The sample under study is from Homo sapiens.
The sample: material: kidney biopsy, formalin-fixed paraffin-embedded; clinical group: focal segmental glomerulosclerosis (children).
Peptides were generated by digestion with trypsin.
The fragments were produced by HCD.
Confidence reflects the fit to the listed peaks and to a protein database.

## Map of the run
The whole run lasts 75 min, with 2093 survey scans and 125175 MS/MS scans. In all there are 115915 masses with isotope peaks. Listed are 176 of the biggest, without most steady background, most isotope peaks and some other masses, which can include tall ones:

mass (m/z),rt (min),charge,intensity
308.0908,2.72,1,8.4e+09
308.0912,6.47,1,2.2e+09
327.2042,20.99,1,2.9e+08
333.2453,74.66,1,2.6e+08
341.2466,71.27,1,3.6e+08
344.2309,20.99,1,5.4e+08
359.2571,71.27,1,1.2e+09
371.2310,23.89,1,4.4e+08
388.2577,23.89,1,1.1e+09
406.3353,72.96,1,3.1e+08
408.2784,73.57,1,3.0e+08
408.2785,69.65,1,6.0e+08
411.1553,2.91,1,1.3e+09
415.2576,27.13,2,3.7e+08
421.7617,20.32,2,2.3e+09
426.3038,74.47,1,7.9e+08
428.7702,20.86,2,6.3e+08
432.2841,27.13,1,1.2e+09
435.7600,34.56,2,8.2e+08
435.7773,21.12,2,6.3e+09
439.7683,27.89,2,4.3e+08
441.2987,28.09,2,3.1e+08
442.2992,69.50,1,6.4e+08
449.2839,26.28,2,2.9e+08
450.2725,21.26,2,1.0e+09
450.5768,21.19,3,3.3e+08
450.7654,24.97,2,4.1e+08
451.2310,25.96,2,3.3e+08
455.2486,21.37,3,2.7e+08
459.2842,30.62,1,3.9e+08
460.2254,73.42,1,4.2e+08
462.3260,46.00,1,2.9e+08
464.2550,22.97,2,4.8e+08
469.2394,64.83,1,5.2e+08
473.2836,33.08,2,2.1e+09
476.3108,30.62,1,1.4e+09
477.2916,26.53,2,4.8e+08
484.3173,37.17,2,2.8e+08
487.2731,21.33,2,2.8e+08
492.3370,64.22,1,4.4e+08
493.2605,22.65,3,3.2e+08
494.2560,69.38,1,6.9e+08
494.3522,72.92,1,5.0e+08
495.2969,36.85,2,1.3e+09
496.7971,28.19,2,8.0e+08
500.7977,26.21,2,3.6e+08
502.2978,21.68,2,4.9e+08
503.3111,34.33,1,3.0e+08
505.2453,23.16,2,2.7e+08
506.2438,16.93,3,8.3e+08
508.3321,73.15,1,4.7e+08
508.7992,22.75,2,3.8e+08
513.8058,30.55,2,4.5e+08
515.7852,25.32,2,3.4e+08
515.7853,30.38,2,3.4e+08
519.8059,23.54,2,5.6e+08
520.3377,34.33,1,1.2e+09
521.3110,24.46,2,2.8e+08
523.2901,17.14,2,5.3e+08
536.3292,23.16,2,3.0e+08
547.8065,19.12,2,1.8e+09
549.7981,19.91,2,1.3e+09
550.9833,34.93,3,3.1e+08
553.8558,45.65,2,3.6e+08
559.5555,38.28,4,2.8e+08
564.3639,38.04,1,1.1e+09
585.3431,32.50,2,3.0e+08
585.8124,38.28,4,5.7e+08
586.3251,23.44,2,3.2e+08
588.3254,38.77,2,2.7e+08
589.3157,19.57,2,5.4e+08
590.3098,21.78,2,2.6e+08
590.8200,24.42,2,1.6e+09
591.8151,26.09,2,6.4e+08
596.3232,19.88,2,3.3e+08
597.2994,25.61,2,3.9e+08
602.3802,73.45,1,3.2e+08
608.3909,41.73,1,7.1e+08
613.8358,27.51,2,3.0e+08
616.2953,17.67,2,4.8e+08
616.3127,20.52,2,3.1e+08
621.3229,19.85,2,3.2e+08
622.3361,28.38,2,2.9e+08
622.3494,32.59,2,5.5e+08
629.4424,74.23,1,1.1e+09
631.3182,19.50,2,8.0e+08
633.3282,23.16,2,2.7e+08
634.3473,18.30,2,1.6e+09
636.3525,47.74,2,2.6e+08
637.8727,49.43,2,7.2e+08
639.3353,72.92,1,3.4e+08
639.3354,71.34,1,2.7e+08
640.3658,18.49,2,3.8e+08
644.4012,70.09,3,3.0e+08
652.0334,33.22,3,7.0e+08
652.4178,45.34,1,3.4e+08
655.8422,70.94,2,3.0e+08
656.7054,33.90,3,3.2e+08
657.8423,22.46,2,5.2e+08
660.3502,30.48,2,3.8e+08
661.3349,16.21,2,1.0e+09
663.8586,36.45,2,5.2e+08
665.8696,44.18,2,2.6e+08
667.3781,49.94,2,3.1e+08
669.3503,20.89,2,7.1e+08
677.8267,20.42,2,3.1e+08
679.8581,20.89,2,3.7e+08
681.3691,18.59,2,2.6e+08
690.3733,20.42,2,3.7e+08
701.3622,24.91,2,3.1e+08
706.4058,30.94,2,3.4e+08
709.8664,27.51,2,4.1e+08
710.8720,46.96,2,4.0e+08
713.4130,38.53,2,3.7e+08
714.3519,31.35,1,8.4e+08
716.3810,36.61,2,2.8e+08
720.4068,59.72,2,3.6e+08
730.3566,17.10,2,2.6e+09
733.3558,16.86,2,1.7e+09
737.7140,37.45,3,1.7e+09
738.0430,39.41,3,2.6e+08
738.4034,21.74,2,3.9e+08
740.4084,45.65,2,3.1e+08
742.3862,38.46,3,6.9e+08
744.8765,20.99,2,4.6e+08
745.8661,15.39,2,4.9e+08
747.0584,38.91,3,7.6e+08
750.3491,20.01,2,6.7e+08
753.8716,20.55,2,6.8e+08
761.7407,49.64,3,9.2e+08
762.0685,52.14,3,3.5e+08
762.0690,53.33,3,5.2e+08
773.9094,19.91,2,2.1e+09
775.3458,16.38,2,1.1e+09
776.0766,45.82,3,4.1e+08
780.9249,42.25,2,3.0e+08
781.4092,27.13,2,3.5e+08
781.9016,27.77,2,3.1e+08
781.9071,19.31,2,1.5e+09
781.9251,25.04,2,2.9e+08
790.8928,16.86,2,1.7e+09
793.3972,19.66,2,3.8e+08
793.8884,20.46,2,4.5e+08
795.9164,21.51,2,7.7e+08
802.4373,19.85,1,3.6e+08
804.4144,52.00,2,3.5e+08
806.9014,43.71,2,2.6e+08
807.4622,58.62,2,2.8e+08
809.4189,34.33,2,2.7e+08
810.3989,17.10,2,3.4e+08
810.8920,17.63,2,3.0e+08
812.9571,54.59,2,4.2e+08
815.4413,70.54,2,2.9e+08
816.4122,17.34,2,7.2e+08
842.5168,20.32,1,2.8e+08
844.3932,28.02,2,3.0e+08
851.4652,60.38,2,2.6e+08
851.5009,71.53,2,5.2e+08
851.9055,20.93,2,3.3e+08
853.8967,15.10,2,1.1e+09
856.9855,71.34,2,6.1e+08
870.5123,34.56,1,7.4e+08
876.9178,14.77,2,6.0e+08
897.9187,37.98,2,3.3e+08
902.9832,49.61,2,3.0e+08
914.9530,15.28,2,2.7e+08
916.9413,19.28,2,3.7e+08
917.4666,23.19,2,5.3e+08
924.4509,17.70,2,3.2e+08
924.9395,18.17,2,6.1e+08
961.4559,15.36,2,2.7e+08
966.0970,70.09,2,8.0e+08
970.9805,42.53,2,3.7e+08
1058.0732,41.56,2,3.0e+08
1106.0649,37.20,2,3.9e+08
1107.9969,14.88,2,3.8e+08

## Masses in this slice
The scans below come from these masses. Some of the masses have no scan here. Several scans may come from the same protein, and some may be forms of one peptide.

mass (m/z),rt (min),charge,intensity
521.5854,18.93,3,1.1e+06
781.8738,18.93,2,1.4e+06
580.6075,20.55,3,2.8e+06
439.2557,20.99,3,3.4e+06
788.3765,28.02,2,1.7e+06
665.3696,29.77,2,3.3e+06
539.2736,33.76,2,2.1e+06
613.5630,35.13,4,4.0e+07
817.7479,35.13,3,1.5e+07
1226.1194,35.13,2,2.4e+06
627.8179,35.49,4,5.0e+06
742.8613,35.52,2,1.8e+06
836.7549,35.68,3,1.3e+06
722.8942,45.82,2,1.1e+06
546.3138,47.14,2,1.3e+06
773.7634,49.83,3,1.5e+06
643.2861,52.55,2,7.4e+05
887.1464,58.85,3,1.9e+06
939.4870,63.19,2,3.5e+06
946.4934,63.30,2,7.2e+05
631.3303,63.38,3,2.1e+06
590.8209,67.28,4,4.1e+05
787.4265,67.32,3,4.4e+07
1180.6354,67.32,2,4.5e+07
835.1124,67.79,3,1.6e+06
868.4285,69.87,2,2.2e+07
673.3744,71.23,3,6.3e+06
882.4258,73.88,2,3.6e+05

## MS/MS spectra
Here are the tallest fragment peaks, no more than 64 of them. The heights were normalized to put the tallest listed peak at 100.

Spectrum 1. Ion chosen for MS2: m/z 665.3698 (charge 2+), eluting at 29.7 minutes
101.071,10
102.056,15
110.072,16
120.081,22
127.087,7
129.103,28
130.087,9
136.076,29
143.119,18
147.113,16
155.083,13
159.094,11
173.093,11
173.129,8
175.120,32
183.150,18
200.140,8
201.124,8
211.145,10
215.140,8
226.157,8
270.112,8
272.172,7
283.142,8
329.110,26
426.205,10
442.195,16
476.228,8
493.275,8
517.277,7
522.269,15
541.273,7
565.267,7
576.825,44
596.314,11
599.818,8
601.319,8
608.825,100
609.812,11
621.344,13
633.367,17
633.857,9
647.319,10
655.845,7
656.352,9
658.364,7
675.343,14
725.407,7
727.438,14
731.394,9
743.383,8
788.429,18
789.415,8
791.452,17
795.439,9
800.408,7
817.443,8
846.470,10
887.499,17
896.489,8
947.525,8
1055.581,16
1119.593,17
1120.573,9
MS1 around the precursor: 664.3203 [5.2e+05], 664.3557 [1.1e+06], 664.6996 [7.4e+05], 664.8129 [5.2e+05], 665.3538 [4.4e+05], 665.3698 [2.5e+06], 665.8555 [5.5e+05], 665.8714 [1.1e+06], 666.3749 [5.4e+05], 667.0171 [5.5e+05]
Sequences that fit:
  LPGDK[Formyl]GLVLM[Oxidation]SR (confidence 0.90)
Protein: Calnexin (CANX, P27824)
Fragment assignments: 608.825 = y(11)++ | 576.825 = y(11)-CH4SO++ | 175.120 = y(1)+ | 183.150 = a(2)+ | 791.452 = y(7)+ | 1119.593 = y(10)+ | 633.367 = precursor-CH4SO++ | 522.269 = y(4)+ | 621.344 = y(5)+ | 596.314 = b(6)+ | 211.145 = b(2)+ | 656.352 = precursor-H2O++ | 270.112 = internal-PGD | 599.818 = y(11)-H2O++ | 947.525 = y(8)+

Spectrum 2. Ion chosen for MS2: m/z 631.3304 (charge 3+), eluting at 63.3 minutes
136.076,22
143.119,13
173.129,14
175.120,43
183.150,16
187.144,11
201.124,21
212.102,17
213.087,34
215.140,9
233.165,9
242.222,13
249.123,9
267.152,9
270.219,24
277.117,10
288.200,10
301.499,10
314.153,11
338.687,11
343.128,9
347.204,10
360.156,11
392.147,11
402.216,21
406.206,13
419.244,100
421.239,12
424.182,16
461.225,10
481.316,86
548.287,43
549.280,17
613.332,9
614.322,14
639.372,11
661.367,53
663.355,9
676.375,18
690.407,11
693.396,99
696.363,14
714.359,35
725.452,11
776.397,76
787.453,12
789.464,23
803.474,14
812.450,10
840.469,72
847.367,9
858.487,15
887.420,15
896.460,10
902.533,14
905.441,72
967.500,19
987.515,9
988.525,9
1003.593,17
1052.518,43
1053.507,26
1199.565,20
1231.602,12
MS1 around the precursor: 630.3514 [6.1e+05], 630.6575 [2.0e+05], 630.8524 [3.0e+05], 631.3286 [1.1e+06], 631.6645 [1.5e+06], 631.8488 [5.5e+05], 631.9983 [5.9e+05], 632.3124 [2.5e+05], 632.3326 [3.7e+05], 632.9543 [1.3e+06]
Sequences that fit:
  K[Dimethyl]IPNPDFFEDLEPFR (confidence 0.80)
  [Dimethyl]-KIPNPDFFEDLEPFR (confidence 0.05)
Protein: Calnexin (CANX, P27824)
Fragment assignments for the first candidate: 419.244 = y(3)+ | 693.396 = b(6)+ | 481.316 = b(4)+ | 776.397 = y(6)+ | 905.441 = y(7)+ | 840.469 = b(7)+ | 661.367 = y(5)+ | 548.287 = y(4)+ | 1052.518 = y(8)+ | 175.120 = y(1)+ | 213.087 = internal-PD | 270.219 = b(2)+ | 402.216 = y(3)-NH3+ | 1199.565 = y(9)+ | 676.375 = b(6)-NH3+ | 212.102 = internal-PN | 424.182 = internal-PNPD | 887.420 = y(7)-H2O+ | 242.222 = a(2)+ | 1231.602 = b(10)+ | 392.147 = internal-FED | 338.687 = b(6)-NH3++ | 360.156 = internal-PDF | 347.204 = b(6)++

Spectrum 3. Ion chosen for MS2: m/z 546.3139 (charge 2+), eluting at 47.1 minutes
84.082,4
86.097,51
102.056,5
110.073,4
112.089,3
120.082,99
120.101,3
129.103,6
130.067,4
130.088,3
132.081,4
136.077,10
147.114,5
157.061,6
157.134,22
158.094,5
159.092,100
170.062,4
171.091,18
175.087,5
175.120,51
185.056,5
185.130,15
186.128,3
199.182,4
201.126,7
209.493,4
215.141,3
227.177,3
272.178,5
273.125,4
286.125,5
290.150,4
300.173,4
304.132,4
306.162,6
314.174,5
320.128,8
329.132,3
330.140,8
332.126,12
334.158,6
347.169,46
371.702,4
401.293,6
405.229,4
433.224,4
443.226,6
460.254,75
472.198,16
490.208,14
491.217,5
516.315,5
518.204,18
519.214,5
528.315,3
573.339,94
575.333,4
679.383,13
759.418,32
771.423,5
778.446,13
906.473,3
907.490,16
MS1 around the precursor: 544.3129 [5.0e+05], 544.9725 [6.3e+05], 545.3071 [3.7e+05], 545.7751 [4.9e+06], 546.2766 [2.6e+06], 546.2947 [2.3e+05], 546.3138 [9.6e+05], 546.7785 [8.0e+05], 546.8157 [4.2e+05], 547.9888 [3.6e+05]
Sequences that fit:
  ALEVYDLIR (confidence 0.99)
Protein: Cytosolic iron-sulfur assembly component 2A (CIAO2A, Q9H5X1)
Fragment assignments: 175.120 = y(1)+ | 86.097 = imm(L/I) | 157.134 = a(2)+ | 907.490 = y(7)+ | 185.130 = b(2)+ | 679.383 = y(5)+ | 778.446 = y(6)+ | 136.077 = imm(Y) | 401.293 = y(3)+ | 102.056 = imm(E) | 314.174 = b(3)+ | 158.094 = y(1)-NH3+ | 516.315 = y(4)+ | 112.089 = imm(R-NH3)

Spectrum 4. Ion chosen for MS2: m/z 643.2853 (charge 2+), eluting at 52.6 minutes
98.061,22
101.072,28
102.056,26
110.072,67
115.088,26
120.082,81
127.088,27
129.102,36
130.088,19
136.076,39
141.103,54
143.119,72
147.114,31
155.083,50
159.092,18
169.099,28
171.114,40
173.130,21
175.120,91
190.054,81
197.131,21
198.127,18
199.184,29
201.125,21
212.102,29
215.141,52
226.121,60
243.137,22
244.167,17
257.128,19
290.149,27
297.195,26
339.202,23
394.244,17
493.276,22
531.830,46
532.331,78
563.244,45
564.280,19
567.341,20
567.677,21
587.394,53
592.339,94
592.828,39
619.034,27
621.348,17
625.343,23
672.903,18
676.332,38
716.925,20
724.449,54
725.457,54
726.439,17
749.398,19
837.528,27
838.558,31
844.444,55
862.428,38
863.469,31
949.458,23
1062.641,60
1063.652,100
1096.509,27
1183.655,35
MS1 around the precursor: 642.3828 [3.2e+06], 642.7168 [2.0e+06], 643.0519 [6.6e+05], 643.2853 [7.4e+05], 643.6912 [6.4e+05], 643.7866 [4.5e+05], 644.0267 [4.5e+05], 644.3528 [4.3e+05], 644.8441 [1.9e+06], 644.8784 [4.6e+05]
Sequences that fit:
  [Acetyl]-M[Oxidation]FSWLGTDDR (confidence 0.99)
Protein: EH domain-containing protein 3 (EHD3, Q9NZN3)
Fragment assignments: 175.120 = y(1)+ | 120.082 = imm(F) | 190.054 = b(1)+ | 563.244 = y(5)+ | 676.332 = y(6)+ | 290.149 = y(2)+ | 1096.509 = y(9)+ | 949.458 = y(8)+ | 159.092 = imm(W)
Probable co-eluting peptide: APGPGLAQGLPQLHSLVLR, 3+, precursor 642.05. Ions: 169.099 = b(2)+ | 226.121 = b(3)+ | 493.276 = b(6)+ | 587.394 = y(5)+ | 724.449 = y(6)+ | 749.398 = b(9)+ | 1062.641 = y(9)+

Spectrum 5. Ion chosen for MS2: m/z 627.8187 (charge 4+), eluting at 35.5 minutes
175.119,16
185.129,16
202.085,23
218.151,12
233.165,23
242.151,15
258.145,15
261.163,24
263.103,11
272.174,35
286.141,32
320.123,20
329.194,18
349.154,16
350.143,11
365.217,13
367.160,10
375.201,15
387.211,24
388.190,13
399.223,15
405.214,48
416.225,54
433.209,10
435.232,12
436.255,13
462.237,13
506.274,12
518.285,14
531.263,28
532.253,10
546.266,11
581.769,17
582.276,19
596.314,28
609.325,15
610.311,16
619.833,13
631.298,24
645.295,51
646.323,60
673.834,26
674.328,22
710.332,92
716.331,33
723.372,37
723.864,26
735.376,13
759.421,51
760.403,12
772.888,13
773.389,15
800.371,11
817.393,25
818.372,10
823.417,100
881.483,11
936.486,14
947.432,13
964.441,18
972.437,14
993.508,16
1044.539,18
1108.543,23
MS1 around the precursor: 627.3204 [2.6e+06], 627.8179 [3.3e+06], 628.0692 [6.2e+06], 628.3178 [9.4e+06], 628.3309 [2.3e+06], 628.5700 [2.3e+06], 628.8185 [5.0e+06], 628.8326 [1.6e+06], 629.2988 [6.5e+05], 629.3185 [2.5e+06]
Sequences that fit:
  ALGISPFHEH[Carbamidomethyl]AEVVFTANDSGPR (confidence 0.30)
  ALGISPFH[Carbamidomethyl]EHAEVVFTANDSGPR (confidence 0.30)
  anything else (confidence 0.40)
Protein: Transthyretin (TTR, P02766), if the peptide is right
Fragment assignments for the first candidate: 646.323 = y(12)++ | 416.225 = y(4)+ | 645.295 = y(6)+ | 723.372 = b(13)++ | 272.174 = y(2)+ | 716.331 = y(7)+ | 673.834 = b(12)++ | 817.393 = y(8)+ | 964.441 = y(9)+ | 329.194 = y(3)+ | 185.129 = b(2)+ | 175.119 = y(1)+ | 258.145 = internal-GIS | 399.223 = internal-AEVV | 773.389 = b(14)++ isotope | 242.151 = b(3)+ | 772.888 = b(14)++ | 947.432 = y(9)-NH3+ | 532.253 = y(10)++

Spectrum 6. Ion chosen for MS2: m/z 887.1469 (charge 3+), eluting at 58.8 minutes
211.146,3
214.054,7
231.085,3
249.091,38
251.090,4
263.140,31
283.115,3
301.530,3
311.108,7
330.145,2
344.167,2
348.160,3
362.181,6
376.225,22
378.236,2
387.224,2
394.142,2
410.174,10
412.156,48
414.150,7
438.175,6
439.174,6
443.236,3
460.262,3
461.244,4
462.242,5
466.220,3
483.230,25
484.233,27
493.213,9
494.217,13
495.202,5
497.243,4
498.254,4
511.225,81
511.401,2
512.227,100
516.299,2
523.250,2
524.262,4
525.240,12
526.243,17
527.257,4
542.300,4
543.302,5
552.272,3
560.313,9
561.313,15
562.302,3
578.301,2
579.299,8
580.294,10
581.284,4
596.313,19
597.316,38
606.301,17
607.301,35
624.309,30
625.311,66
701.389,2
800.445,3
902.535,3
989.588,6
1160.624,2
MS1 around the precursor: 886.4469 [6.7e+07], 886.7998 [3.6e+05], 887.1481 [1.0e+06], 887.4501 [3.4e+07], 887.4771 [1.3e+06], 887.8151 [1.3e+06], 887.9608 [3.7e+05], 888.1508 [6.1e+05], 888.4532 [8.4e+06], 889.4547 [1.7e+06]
Sequences that fit:
  RYTIAALLSPYSYSTTAVVTNPK[Methyl]E (confidence 0.25)
  RYTIAALLSPYSYSTTAVVTNPKE[Methyl] (confidence 0.10)
  anything else (confidence 0.65)
Protein: Transthyretin (TTR, P02766), if the peptide is right
Fragment assignments for the first candidate: 484.233 = y(4)-NH3+ | 989.588 = b(9)+ | 800.445 = y(7)+ | 902.535 = b(8)+ | 701.389 = y(6)+ | 516.299 = b(4)-H2O+ | 387.224 = y(3)+ | 1160.624 = y(11)+

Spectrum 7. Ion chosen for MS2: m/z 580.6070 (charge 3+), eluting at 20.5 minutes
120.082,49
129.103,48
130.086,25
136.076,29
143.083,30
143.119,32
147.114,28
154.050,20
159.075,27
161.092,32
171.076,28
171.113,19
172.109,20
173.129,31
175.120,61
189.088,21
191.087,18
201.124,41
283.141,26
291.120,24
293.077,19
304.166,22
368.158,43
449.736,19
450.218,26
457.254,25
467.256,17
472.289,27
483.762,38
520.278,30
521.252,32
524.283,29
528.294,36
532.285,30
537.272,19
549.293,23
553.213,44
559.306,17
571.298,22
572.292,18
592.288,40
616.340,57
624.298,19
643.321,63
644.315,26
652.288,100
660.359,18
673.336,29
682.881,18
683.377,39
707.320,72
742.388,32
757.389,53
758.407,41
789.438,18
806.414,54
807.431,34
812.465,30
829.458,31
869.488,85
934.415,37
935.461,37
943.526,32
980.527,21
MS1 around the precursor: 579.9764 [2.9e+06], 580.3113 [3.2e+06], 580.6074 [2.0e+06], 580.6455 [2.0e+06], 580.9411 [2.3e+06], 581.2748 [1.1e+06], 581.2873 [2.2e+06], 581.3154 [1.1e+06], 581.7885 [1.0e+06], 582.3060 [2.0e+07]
Sequences that fit:
  DWH[Carbamidomethyl]GVPGQVDAAM[Oxidation]AGR (confidence 0.45)
  [Carbamidomethyl]-DWHGVPGQVDAAM[Oxidation]AGR (confidence 0.25)
  anything else (confidence 0.30)
Protein: Vitronectin (VTN, P04004), if the peptide is right
Fragment assignments for the first candidate: 652.288 = b(5)+ | 707.320 = y(7)+ | 643.321 = y(7)-CH4SO+ | 175.120 = y(1)+ | 553.213 = b(4)+ | 592.288 = y(6)+ | 934.415 = b(8)+ | 528.294 = y(6)-CH4SO+ | 742.388 = y(8)-CH4SO+ | 521.252 = y(5)+ | 450.218 = y(4)+ | 457.254 = y(5)-CH4SO+

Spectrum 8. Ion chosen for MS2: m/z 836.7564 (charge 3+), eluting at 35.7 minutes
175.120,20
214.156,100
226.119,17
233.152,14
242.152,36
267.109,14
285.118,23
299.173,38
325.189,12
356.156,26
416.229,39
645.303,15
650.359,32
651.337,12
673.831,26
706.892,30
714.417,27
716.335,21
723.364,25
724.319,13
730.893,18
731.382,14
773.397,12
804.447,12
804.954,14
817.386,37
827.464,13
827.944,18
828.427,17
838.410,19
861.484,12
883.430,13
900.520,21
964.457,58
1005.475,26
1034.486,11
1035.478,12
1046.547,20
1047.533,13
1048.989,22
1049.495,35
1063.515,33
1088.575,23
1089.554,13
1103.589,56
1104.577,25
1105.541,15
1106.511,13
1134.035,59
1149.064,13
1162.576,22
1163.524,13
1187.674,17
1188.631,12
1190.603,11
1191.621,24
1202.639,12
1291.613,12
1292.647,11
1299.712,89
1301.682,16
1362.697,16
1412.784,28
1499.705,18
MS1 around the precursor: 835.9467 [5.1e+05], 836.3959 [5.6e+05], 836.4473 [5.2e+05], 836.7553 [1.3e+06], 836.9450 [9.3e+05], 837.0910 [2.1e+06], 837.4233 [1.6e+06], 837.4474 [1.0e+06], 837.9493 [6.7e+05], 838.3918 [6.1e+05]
Sequences that fit:
  [Carbamidomethyl]-ALGISPFHEHAEVVFTANDSGPR (confidence 0.80)
  anything else (confidence 0.20)
Protein: Transthyretin (TTR, P02766), if the peptide is right
Fragment assignments: 214.156 = a(2)+ | 1134.035 = y(21)++ | 964.457 = y(9)+ | 416.229 = y(4)+ | 299.173 = b(3)+ | 817.386 = y(8)+ | 242.152 = b(2)+ | 1049.495 = y(19)++ isotope | 1063.515 = y(10)+ | 1005.475 = y(18)++ | 673.831 = b(12)++ | 723.364 = b(13)++ | 1048.989 = y(19)++ | 1162.576 = y(11)+ | 716.335 = y(7)+ | 175.120 = y(1)+ | 1499.705 = y(14)+ | 1105.541 = y(20)++ | 645.303 = y(6)+ | 267.109 = internal-HE | 883.430 = y(16)++ | 1291.613 = y(12)+ | 1190.603 = y(22)++

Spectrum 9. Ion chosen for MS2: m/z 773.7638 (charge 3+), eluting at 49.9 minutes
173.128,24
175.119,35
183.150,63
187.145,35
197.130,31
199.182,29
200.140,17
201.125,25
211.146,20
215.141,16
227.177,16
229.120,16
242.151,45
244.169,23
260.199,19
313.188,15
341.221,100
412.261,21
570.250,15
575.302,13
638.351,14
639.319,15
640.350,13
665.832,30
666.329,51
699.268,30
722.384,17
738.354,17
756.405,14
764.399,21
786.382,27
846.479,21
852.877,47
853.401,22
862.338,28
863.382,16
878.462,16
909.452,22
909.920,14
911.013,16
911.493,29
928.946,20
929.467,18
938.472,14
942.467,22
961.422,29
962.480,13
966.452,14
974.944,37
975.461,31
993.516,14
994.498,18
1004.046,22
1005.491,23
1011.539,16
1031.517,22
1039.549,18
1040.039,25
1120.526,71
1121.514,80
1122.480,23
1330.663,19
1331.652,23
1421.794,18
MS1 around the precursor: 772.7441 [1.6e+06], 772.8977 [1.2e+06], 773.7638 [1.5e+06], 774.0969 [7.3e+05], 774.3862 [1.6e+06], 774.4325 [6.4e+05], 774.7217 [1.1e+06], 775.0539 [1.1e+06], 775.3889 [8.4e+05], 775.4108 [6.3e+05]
Sequences that fit:
  AAVAWEAGK[Methyl]PLSIEEIEVAPPK (confidence 0.35)
  anything else (confidence 0.65)
Protein: Alcohol dehydrogenase class-3 (ADH5, P11766), if the peptide is right
Fragment assignments: 341.221 = y(3)+ | 242.151 = b(3)+ | 244.169 = y(2)+ | 1004.046 = y(18)++ | 412.261 = y(4)+ | 846.479 = y(16)++ | 994.498 = y(9)-NH3+ | 1421.794 = y(13)+ | 1039.549 = y(19)++ | 738.354 = b(8)-H2O+ | 911.013 = y(17)++ | 1011.539 = y(9)+ | 313.188 = b(4)+ | 993.516 = y(9)-H2O+

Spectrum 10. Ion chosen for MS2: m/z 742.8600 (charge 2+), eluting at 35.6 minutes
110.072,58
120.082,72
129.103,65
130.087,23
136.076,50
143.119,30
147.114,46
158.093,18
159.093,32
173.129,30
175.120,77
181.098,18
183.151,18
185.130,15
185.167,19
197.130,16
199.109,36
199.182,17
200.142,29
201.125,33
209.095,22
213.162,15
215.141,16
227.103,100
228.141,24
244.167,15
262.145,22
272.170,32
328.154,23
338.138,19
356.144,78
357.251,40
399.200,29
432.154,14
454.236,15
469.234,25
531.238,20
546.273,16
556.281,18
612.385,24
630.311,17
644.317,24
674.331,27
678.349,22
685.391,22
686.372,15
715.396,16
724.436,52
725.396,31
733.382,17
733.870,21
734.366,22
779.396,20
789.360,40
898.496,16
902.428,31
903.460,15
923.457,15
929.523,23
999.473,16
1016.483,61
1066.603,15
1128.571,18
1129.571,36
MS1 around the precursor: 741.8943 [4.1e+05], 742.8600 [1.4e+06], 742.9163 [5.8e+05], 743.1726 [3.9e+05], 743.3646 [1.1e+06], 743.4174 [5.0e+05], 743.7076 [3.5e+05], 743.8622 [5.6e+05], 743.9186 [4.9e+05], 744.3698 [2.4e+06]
Sequences that fit:
  [Formyl]-TPELNLDQFHDK (confidence 0.85)
  anything else (confidence 0.15)
Protein: Calnexin (CANX, P27824)
Fragment assignments: 227.103 = b(2)+ | 356.144 = b(3)+ | 120.082 = imm(F) | 129.103 = y(1)-H2O+ | 1016.483 = y(8)+ | 110.072 = imm(H) | 147.114 = y(1)+ | 789.360 = y(6)+ | 1129.571 = y(9)+ | 199.109 = a(2)+ | 902.428 = y(7)+ | 399.200 = y(3)+ | 674.331 = y(5)+ | 469.234 = b(4)+ | 130.087 = y(1)-NH3+ | 328.154 = a(3)+ | 262.145 = y(2)+ | 209.095 = b(2)-H2O+ | 678.349 = b(6)-H2O+ | 338.138 = b(3)-H2O+ | 556.281 = y(9)-H2O++ | 546.273 = y(4)+ | 999.473 = y(8)-NH3+ | 454.236 = internal-PELN

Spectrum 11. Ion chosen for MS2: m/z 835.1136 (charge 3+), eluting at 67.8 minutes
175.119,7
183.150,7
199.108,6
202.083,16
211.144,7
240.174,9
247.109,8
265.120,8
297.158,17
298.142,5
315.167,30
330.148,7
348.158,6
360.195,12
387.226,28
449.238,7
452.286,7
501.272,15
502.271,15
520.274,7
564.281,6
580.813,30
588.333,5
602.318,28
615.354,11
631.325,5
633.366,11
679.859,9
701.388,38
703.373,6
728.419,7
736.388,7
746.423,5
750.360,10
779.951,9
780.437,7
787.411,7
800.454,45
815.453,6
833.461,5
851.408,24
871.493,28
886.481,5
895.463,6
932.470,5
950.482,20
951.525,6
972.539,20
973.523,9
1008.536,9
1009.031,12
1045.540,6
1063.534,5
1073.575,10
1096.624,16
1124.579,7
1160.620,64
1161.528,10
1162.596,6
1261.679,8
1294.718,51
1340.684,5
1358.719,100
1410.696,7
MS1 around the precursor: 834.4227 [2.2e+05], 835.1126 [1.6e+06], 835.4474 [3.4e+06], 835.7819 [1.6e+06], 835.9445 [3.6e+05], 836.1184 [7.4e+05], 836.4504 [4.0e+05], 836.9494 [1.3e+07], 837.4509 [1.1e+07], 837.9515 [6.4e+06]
Sequences that fit:
  YTIAALLSPYSYSTTAVVTNPK[Methyl]E (confidence 0.65)
  YTIAALLSPYSYSTTAVVTNPKE[Methyl] (confidence 0.25)
Protein: Transthyretin (TTR, P02766)
Fragment assignments for the first candidate: 1160.620 = y(11)+ | 800.454 = y(7)+ | 701.388 = y(6)+ | 580.813 = y(11)++ | 315.167 = internal-VTN | 871.493 = y(8)+ | 602.318 = y(5)+ | 387.226 = y(3)+ | 972.539 = y(9)+ | 297.158 = internal-VTN-H2O | 502.271 = b(5)-H2O+ | 501.272 = y(4)+ | 360.195 = b(3)-H2O+ | 615.354 = b(6)-H2O+ | 633.366 = b(6)+ | 1073.575 = y(10)+ | 265.120 = b(2)+ | 247.109 = b(2)-H2O+ | 449.238 = b(4)+ | 1410.696 = y(13)+ | 520.274 = b(5)+ | 330.148 = internal-SPY-H2O | 815.453 = b(8)-H2O+ | 348.158 = internal-SPY | 1162.596 = b(11)-H2O+ | 1063.534 = y(20)++ | 833.461 = b(8)+

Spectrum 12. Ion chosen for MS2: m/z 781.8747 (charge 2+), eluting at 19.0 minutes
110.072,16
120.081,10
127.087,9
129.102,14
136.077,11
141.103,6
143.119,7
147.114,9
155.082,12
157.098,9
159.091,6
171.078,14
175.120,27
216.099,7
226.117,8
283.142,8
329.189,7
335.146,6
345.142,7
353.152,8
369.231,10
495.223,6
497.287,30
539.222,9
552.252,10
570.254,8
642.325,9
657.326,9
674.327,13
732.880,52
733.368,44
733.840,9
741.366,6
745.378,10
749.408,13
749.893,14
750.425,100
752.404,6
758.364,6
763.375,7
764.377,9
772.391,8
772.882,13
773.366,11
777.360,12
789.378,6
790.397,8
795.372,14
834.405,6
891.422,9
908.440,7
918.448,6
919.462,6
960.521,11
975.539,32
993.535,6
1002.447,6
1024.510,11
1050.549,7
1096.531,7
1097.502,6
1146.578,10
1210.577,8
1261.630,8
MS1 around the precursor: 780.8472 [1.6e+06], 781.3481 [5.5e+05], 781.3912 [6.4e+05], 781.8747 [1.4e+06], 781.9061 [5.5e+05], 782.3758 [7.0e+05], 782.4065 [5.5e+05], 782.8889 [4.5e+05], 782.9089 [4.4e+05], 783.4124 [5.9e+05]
Sequences that fit:
  SQHGEPLLM[Oxidation]EYSR (confidence 0.90)
Protein: Galactose-1-phosphate uridylyltransferase (GALT, P07902)
Fragment assignments: 175.120 = y(1)+ | 110.072 = imm(H) | 674.327 = y(11)++ | 960.521 = y(8)-CH4SO+ | 136.077 = imm(Y) | 773.366 = precursor-NH3++ | 1024.510 = y(8)+ | 1146.578 = y(10)-CH4SO+ | 642.325 = y(11)-CH4SO++ | 539.222 = b(5)+ | 1210.577 = y(10)+ | 353.152 = b(3)+ | 216.099 = b(2)+ | 335.146 = b(3)-H2O+

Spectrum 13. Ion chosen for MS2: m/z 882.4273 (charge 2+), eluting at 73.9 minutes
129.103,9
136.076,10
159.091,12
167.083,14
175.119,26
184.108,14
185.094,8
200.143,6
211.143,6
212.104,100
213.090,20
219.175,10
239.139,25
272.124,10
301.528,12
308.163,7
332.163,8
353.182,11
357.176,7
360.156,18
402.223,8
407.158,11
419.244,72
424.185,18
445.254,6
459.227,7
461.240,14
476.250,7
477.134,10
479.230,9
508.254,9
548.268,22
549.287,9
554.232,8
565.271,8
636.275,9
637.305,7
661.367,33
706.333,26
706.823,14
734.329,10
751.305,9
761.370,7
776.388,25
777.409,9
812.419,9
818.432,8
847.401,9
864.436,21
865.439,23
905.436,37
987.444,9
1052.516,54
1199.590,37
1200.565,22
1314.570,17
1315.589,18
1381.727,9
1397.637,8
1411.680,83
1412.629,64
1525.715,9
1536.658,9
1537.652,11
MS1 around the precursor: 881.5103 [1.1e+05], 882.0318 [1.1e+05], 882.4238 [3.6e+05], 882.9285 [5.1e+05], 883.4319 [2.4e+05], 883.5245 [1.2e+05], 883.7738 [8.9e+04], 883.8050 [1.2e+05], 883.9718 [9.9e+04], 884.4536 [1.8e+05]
Sequences that fit:
  [Formyl]-IPNPDFFEDLEPFR (confidence 0.85)
  anything else (confidence 0.15)
Protein: Calnexin (CANX, P27824)
Fragment assignments: 1411.680 = y(11)+ | 419.244 = y(3)+ | 1052.516 = y(8)+ | 905.436 = y(7)+ | 1199.590 = y(9)+ | 661.367 = y(5)+ | 175.119 = y(1)+ | 706.333 = y(11)++ | 239.139 = b(2)+ | 776.388 = y(6)+ | 424.185 = internal-PNPD | 360.156 = internal-PDF | 353.182 = b(3)+ | 1525.715 = y(12)+ | 565.271 = b(5)+ | 211.143 = a(2)+

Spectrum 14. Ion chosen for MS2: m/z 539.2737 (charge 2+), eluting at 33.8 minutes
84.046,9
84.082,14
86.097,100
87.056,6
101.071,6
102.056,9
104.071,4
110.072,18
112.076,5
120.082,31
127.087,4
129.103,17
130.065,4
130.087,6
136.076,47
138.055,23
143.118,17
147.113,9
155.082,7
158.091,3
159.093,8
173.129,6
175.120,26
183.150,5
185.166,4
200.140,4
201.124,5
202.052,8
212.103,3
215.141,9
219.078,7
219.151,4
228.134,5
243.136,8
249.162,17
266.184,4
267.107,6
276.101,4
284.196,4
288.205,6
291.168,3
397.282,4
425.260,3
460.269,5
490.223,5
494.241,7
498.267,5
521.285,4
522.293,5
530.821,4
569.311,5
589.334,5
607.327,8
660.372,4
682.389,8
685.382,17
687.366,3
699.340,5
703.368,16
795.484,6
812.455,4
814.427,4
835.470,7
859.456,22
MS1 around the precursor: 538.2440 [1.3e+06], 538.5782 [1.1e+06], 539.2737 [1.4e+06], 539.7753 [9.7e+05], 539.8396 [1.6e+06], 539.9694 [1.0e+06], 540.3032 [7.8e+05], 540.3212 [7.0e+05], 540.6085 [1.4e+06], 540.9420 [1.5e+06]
Sequences that fit:
  AM[Oxidation]GVGWWVR (confidence 0.90)
Protein: DmX-like protein 1 (DMXL1, Q9Y485)
Fragment assignments: 175.120 = y(1)+ | 859.456 = y(7)+ | 703.368 = y(5)+ | 159.093 = imm(W) | 155.082 = b(2)-CH4SO+ | 219.078 = b(2)+ | 460.269 = y(3)+ | 276.101 = b(3)+ | 212.103 = b(3)-CH4SO+ | 158.091 = y(1)-NH3+

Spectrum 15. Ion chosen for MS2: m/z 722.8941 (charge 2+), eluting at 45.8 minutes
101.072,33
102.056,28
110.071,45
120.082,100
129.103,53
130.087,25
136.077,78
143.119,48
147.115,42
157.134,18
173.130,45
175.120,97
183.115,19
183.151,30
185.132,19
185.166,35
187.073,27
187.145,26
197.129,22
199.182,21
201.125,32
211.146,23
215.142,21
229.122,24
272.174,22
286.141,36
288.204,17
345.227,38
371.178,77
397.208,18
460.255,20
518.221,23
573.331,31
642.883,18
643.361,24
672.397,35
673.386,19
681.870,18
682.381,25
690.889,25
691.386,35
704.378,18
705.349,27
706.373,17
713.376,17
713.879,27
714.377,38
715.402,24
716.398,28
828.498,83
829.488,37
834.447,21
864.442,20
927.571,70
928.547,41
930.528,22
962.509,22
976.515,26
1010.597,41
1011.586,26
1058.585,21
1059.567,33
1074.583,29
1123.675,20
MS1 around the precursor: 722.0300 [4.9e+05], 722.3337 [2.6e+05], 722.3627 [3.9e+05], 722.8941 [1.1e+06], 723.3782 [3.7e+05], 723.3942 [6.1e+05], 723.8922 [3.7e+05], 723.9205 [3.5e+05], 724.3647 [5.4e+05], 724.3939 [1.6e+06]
Sequences that fit:
  C[Carbamidomethyl]PLM[Oxidation]VK[Formyl]VLDAVR (confidence 0.90)
Protein: Transthyretin (TTR, P02766)
Fragment assignments: 175.120 = y(1)+ | 828.498 = y(7)+ | 371.178 = b(3)+ | 927.571 = y(8)+ | 345.227 = y(3)+ | 714.377 = precursor-NH3++ | 286.141 = internal-DAV | 672.397 = y(6)+ | 691.386 = precursor-CH4SO++ isotope | 573.331 = y(5)+ | 713.879 = precursor-H2O++ | 690.889 = precursor-CH4SO++ | 518.221 = b(4)+ | 460.255 = y(4)+ | 642.883 = y(11)++

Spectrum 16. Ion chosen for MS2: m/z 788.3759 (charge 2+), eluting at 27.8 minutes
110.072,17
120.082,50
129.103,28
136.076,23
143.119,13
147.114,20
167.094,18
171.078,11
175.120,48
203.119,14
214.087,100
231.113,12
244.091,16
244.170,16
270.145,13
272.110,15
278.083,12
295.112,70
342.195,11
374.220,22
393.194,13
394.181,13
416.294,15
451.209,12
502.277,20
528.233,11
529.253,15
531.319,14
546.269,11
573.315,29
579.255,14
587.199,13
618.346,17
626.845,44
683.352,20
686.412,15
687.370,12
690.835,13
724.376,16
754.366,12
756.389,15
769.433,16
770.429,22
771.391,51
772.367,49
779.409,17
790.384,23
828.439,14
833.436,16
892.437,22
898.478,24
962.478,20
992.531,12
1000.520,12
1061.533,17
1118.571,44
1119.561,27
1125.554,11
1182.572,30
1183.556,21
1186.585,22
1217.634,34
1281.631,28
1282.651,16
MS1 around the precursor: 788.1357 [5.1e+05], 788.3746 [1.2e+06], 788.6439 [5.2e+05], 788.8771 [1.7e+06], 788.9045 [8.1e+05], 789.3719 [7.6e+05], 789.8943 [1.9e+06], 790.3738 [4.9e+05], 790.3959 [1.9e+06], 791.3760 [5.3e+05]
Sequences that fit:
  FM[Oxidation]VGYEM[Oxidation]LAQAQR (confidence 0.99)
Protein: Galactose-1-phosphate uridylyltransferase (GALT, P07902)
Fragment assignments: 295.112 = b(2)+ | 120.082 = imm(F) | 175.120 = y(1)+ | 1118.571 = y(10)-CH4SO+ | 1217.634 = y(11)-CH4SO+ | 1182.572 = y(10)+ | 573.315 = y(5)+ | 1281.631 = y(11)+ | 898.478 = y(8)-CH4SO+ | 136.076 = imm(Y) | 374.220 = y(3)+ | 962.478 = y(8)+ | 502.277 = y(4)+ | 769.433 = y(7)-CH4SO+ | 833.436 = y(7)+ | 686.412 = y(6)+ | 394.181 = b(3)+ | 231.113 = b(2)-CH4SO+ | 451.209 = b(4)+ | 1125.554 = y(9)+

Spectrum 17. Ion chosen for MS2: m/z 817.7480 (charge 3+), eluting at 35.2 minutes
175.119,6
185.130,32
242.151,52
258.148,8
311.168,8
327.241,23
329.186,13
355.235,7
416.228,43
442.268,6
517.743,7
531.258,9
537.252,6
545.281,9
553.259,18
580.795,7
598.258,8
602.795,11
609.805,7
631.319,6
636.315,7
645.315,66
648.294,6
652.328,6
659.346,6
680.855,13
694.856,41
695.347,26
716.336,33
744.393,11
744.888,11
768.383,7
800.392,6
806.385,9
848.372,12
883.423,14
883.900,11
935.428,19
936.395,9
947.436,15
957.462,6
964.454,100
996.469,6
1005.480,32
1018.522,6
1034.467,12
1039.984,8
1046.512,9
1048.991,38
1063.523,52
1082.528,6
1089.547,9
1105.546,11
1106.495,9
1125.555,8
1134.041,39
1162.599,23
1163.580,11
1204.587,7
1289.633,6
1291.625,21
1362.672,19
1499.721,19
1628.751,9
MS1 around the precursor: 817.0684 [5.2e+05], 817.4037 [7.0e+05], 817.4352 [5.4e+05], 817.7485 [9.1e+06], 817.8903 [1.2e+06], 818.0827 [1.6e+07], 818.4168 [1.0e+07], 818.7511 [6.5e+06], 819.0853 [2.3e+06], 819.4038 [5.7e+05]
Sequences that fit:
  ALGISPFHEHAEVVFTANDSGPR (confidence 0.99)
Protein: Transthyretin (TTR, P02766)
Fragment assignments: 964.454 = y(9)+ | 645.315 = b(12)++ | 242.151 = b(3)+ | 1063.523 = y(10)+ | 416.228 = y(4)+ | 694.856 = b(13)++ | 1134.041 = y(21)++ | 1048.991 = y(19)++ | 716.336 = y(7)+ | 1005.480 = y(18)++ | 185.130 = b(2)+ | 1162.599 = y(11)+ | 327.241 = a(4)+ | 1291.625 = y(12)+ | 1499.721 = y(14)+ | 1362.672 = y(13)+ | 947.436 = y(9)-NH3+ | 883.423 = y(16)++ | 1105.546 = y(20)++ | 744.888 = b(14)++ isotope | 744.393 = b(14)++ | 531.258 = y(5)+ | 1628.751 = y(15)+ | 1046.512 = y(10)-NH3+ | 545.281 = b(10)++ | 1089.547 = b(10)+ | 806.385 = y(15)-NH3++ | 258.148 = internal-GIS | 1125.555 = y(21)-NH3++ | 1039.984 = y(19)-H2O++ | 355.235 = b(4)+ | 636.315 = b(12)-H2O++ | 580.795 = b(11)++ | 648.294 = internal-PFHEH | 1289.633 = b(12)+ | 175.119 = y(1)+ | 442.268 = b(5)+ | 996.469 = y(18)-H2O++

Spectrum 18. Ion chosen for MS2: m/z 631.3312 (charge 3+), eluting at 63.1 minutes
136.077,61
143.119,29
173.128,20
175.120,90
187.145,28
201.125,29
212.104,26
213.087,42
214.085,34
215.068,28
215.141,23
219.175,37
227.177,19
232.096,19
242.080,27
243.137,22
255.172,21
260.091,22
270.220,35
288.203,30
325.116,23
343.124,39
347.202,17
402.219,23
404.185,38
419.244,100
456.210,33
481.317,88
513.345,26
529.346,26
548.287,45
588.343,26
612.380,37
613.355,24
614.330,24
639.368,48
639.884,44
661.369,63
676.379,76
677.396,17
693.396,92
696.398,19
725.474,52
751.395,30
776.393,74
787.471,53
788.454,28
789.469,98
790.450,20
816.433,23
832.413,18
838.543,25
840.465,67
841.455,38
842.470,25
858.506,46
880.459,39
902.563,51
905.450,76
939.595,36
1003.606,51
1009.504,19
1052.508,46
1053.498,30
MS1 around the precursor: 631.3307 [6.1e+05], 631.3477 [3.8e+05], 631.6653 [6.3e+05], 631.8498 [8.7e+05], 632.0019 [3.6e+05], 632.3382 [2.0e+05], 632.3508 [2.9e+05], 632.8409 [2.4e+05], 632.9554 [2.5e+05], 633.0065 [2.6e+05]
Compared with scan 13, the neutral mass is about 128.13 Da heavier. Shared peaks include that scan's y(1)+, y(3)+, y(5)+, y(6)+, y(7)+ and y(8)+. Shifted by that mass: that scan's b(3)+ to 481.317 (b(4)+ here), b(5)+ to 693.396 (b(6)+ here).
Sequences that fit:
  K[Dimethyl]IPNPDFFEDLEPFR (confidence 0.85)
  anything else (confidence 0.15)
Protein: Calnexin (CANX, P27824)
Fragment assignments: 419.244 = y(3)+ | 693.396 = b(6)+ | 175.120 = y(1)+ | 481.317 = b(4)+ | 905.450 = y(7)+ | 676.379 = b(6)-NH3+ | 776.393 = y(6)+ | 840.465 = b(7)+ | 661.369 = y(5)+ | 1052.508 = y(8)+ | 548.287 = y(4)+ | 270.220 = b(2)+ | 402.219 = y(3)-NH3+ | 347.202 = b(6)++

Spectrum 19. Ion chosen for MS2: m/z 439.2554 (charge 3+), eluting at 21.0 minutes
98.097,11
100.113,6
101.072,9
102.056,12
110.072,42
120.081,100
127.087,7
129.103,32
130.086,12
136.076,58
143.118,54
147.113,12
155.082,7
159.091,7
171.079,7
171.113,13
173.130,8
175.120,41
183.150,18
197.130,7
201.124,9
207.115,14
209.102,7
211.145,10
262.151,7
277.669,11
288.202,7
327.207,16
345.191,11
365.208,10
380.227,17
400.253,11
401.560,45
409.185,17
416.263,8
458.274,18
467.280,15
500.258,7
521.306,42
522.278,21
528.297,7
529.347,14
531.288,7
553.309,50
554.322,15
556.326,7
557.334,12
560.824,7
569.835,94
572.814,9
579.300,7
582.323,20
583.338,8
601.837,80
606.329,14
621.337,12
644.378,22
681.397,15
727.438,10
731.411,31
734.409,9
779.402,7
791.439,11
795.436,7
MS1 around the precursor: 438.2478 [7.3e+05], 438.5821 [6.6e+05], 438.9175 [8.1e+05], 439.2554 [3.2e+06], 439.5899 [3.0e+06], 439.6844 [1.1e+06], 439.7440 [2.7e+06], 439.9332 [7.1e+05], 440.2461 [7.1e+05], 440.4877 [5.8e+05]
Sequences that fit: no reliable match

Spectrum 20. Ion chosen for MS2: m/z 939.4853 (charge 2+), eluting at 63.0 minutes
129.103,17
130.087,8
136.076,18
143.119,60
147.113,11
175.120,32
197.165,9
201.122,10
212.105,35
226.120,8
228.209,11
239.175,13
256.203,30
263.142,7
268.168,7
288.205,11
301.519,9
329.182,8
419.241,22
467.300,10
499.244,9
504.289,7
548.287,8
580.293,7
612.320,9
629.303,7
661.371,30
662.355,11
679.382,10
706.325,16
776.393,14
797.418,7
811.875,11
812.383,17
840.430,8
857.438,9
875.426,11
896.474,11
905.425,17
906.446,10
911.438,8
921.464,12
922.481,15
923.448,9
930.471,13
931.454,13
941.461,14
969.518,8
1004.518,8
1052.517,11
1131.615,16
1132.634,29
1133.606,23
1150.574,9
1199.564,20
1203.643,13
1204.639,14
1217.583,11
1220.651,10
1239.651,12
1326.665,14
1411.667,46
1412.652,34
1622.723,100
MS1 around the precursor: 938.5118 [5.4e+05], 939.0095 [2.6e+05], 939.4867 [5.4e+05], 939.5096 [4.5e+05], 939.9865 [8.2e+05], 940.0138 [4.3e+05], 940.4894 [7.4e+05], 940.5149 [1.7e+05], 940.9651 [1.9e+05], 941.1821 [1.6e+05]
Relative to scan 18, this peptide measures about 14.02 Da lighter. Recurring here: that scan's y(1)+, y(3)+, y(4)+, y(5)+, y(6)+ and y(8)+. Moved by the same mass: scan 18's b(2)+ to 256.203, b(4)+ to 467.300, b(6)+ to 679.382.
Sequences that fit:
  K[Methyl]IPNPDFFEDLEPFR (confidence 0.90)
Protein: Calnexin (CANX, P27824)
Fragment assignments: 1622.723 = y(13)+ | 1411.667 = y(11)+ | 212.105 = internal-PN | 175.120 = y(1)+ | 661.371 = y(5)+ | 256.203 = b(2)+ | 419.241 = y(3)+ | 1199.564 = y(9)+ | 812.383 = y(13)++ isotope | 905.425 = y(7)+ | 706.325 = y(11)++ | 776.393 = y(6)+ | 239.175 = b(2)-NH3+ | 930.471 = precursor-H2O++ | 662.355 = b(6)-NH3+ | 811.875 = y(13)++ | 228.209 = a(2)+ | 1052.517 = y(8)+ | 1217.583 = b(10)+ | 679.382 = b(6)+ | 467.300 = b(4)+ | 548.287 = y(4)+

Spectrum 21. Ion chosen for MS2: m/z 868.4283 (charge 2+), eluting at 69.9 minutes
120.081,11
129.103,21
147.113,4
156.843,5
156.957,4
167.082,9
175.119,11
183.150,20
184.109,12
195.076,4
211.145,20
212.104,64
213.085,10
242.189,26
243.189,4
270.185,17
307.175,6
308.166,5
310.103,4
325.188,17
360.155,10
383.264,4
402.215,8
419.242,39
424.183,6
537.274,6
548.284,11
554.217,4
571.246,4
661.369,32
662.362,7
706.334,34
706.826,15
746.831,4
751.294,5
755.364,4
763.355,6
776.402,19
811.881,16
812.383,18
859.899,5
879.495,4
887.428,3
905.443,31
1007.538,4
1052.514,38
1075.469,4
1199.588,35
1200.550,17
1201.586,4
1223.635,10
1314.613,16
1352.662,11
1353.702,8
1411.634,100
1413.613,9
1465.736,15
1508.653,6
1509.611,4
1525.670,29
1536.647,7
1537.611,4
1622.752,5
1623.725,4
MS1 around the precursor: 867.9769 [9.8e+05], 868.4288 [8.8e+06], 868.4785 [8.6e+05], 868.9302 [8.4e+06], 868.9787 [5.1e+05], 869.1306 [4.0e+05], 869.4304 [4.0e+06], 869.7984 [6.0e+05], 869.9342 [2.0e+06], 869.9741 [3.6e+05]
Compared with scan 13, the neutral mass is about 28.00 Da lighter. The peaks in common include scan 13's y(1)+, y(3)+, y(5)+, y(6)+, y(7)+, y(8)+, y(9)+ and y(11)++. Moved by the same mass: that scan's b(2)+ to 211.145, b(3)+ to 325.188, b(5)+ to 537.274.
Sequences that fit:
  IPNPDFFEDLEPFR (confidence 0.99)
Protein: Calnexin (CANX, P27824)
Fragment assignments: 1411.634 = y(11)+ | 212.104 = internal-PN | 419.242 = y(3)+ | 1052.514 = y(8)+ | 1199.588 = y(9)+ | 706.334 = y(11)++ | 661.369 = y(5)+ | 905.443 = y(7)+ | 211.145 = b(2)+ | 183.150 = a(2)+ | 776.402 = y(6)+ | 812.383 = y(13)++ isotope | 325.188 = b(3)+ | 1314.613 = y(10)+ | 811.881 = y(13)++ | 184.109 = internal-PN-CO | 175.119 = y(1)+ | 548.284 = y(4)+ | 120.081 = imm(F) | 360.155 = internal-PDF | 402.215 = y(3)-NH3+ | 537.274 = b(5)+ | 307.175 = b(3)-H2O+ | 1508.653 = y(12)-NH3+ | 424.183 = internal-PNPD | 763.355 = y(12)++ | 751.294 = internal-PDFFED | 1622.752 = y(13)+ | 859.899 = precursor-NH3++ | 308.166 = b(3)-NH3+ | 1075.469 = b(9)+ | 887.428 = y(7)-H2O+

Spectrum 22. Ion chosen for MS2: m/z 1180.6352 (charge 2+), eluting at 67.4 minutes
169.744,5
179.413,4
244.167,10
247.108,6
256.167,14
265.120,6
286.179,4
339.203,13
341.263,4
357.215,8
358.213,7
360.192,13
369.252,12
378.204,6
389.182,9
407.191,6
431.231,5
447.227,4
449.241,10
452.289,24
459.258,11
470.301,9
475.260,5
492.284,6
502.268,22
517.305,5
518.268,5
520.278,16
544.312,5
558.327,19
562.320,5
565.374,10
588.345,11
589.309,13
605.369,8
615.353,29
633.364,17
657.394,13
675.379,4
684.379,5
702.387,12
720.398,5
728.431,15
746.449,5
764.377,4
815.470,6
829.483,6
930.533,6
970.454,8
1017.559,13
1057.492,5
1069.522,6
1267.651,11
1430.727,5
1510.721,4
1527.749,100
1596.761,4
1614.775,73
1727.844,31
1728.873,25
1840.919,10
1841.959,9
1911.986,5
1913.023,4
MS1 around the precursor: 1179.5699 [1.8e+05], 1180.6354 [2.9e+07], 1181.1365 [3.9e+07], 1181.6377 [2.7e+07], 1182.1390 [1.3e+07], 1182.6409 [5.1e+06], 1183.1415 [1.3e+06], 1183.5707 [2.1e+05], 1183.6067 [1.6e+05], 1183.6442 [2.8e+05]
Sequences that fit:
  YTIAALLSPYSYSTTAVVTNPK (confidence 0.99)
Protein: Transthyretin (TTR, P02766)
Fragment assignments: 615.353 = b(6)-H2O+ | 502.268 = b(5)-H2O+ | 558.327 = y(5)+ | 633.364 = b(6)+ | 520.278 = b(5)+ | 728.431 = y(7)+ | 256.167 = internal-IAA | 1017.559 = y(10)+ | 360.192 = b(3)-H2O+ | 657.394 = y(6)+ | 369.252 = internal-IAAL | 459.258 = y(4)+ | 1267.651 = y(12)+ | 244.167 = y(2)+ | 449.241 = b(4)+ | 357.215 = internal-TIAA | 605.369 = a(6)+ | 358.213 = y(3)+ | 930.533 = b(9)+ | 829.483 = y(8)+ | 492.284 = a(5)+ | 247.108 = b(2)-H2O+ | 378.204 = b(3)+ | 815.470 = b(8)-H2O+ | 265.120 = b(2)+ | 431.231 = b(4)-H2O+ | 746.449 = b(7)+ | 1430.727 = b(13)+ | 286.179 = internal-TIA

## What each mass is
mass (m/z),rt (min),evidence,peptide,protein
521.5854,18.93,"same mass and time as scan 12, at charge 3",SQHGEPLLM[Oxidation]EYSR,GALT
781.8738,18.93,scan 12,SQHGEPLLM[Oxidation]EYSR,GALT
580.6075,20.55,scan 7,DWH[Carbamidomethyl]GVPGQVDAAM[Oxidation]AGR (only a guess),"VTN, if the peptide is right"
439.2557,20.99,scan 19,unlabelled,-
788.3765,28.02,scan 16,FM[Oxidation]VGYEM[Oxidation]LAQAQR,GALT
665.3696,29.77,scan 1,LPGDK[Formyl]GLVLM[Oxidation]SR,CANX
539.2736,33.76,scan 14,AM[Oxidation]GVGWWVR,DMXL1
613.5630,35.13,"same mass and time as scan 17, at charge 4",ALGISPFHEHAEVVFTANDSGPR,TTR
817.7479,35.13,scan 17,ALGISPFHEHAEVVFTANDSGPR,TTR
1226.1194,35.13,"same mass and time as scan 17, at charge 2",ALGISPFHEHAEVVFTANDSGPR,TTR
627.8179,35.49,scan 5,ALGISPFHEH[Carbamidomethyl]AEVVFTANDSGPR (only a guess),"TTR, if the peptide is right"
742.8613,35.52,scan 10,[Formyl]-TPELNLDQFHDK,CANX
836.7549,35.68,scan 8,[Carbamidomethyl]-ALGISPFHEHAEVVFTANDSGPR (uncertain),"TTR, if the peptide is right"
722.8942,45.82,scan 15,C[Carbamidomethyl]PLM[Oxidation]VK[Formyl]VLDAVR,TTR
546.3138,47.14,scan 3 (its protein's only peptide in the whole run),ALEVYDLIR,CIAO2A (rests on one peptide)
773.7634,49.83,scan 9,AAVAWEAGK[Methyl]PLSIEEIEVAPPK (only a guess),"ADH5, if the peptide is right"
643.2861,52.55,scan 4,[Acetyl]-M[Oxidation]FSWLGTDDR,EHD3
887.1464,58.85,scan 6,RYTIAALLSPYSYSTTAVVTNPK[Methyl]E (only a guess),"TTR, if the peptide is right"
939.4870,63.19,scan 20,K[Methyl]IPNPDFFEDLEPFR,CANX
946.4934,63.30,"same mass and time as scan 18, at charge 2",K[Dimethyl]IPNPDFFEDLEPFR,CANX
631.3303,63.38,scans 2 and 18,K[Dimethyl]IPNPDFFEDLEPFR,CANX
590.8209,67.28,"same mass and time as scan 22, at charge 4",YTIAALLSPYSYSTTAVVTNPK,TTR
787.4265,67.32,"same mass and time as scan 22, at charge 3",YTIAALLSPYSYSTTAVVTNPK,TTR
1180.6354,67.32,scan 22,YTIAALLSPYSYSTTAVVTNPK,TTR
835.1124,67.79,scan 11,YTIAALLSPYSYSTTAVVTNPK[Methyl]E (site uncertain),TTR
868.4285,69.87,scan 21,IPNPDFFEDLEPFR,CANX
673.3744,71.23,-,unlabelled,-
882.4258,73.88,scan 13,[Formyl]-IPNPDFFEDLEPFR,CANX

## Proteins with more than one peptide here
- Scans 1, 2, 10, 13, 18, 20 and 21: 4 peptides of Calnexin (CANX, P27824). These scans cover residues 114-125, 171-182 and 401-415 of its 592 residues.
- Scans 11, 15, 17 and 22: 4 peptides of Transthyretin (TTR, P02766). These scans cover residues 30-41, 101-123 and 125-147 of its 147 residues. Scans 5, 6 and 8 may belong here too.
- Scans 12 and 16: 2 peptides of Galactose-1-phosphate uridylyltransferase (GALT, P07902). These scans cover residues 211-223 and 335-347 of its 379 residues.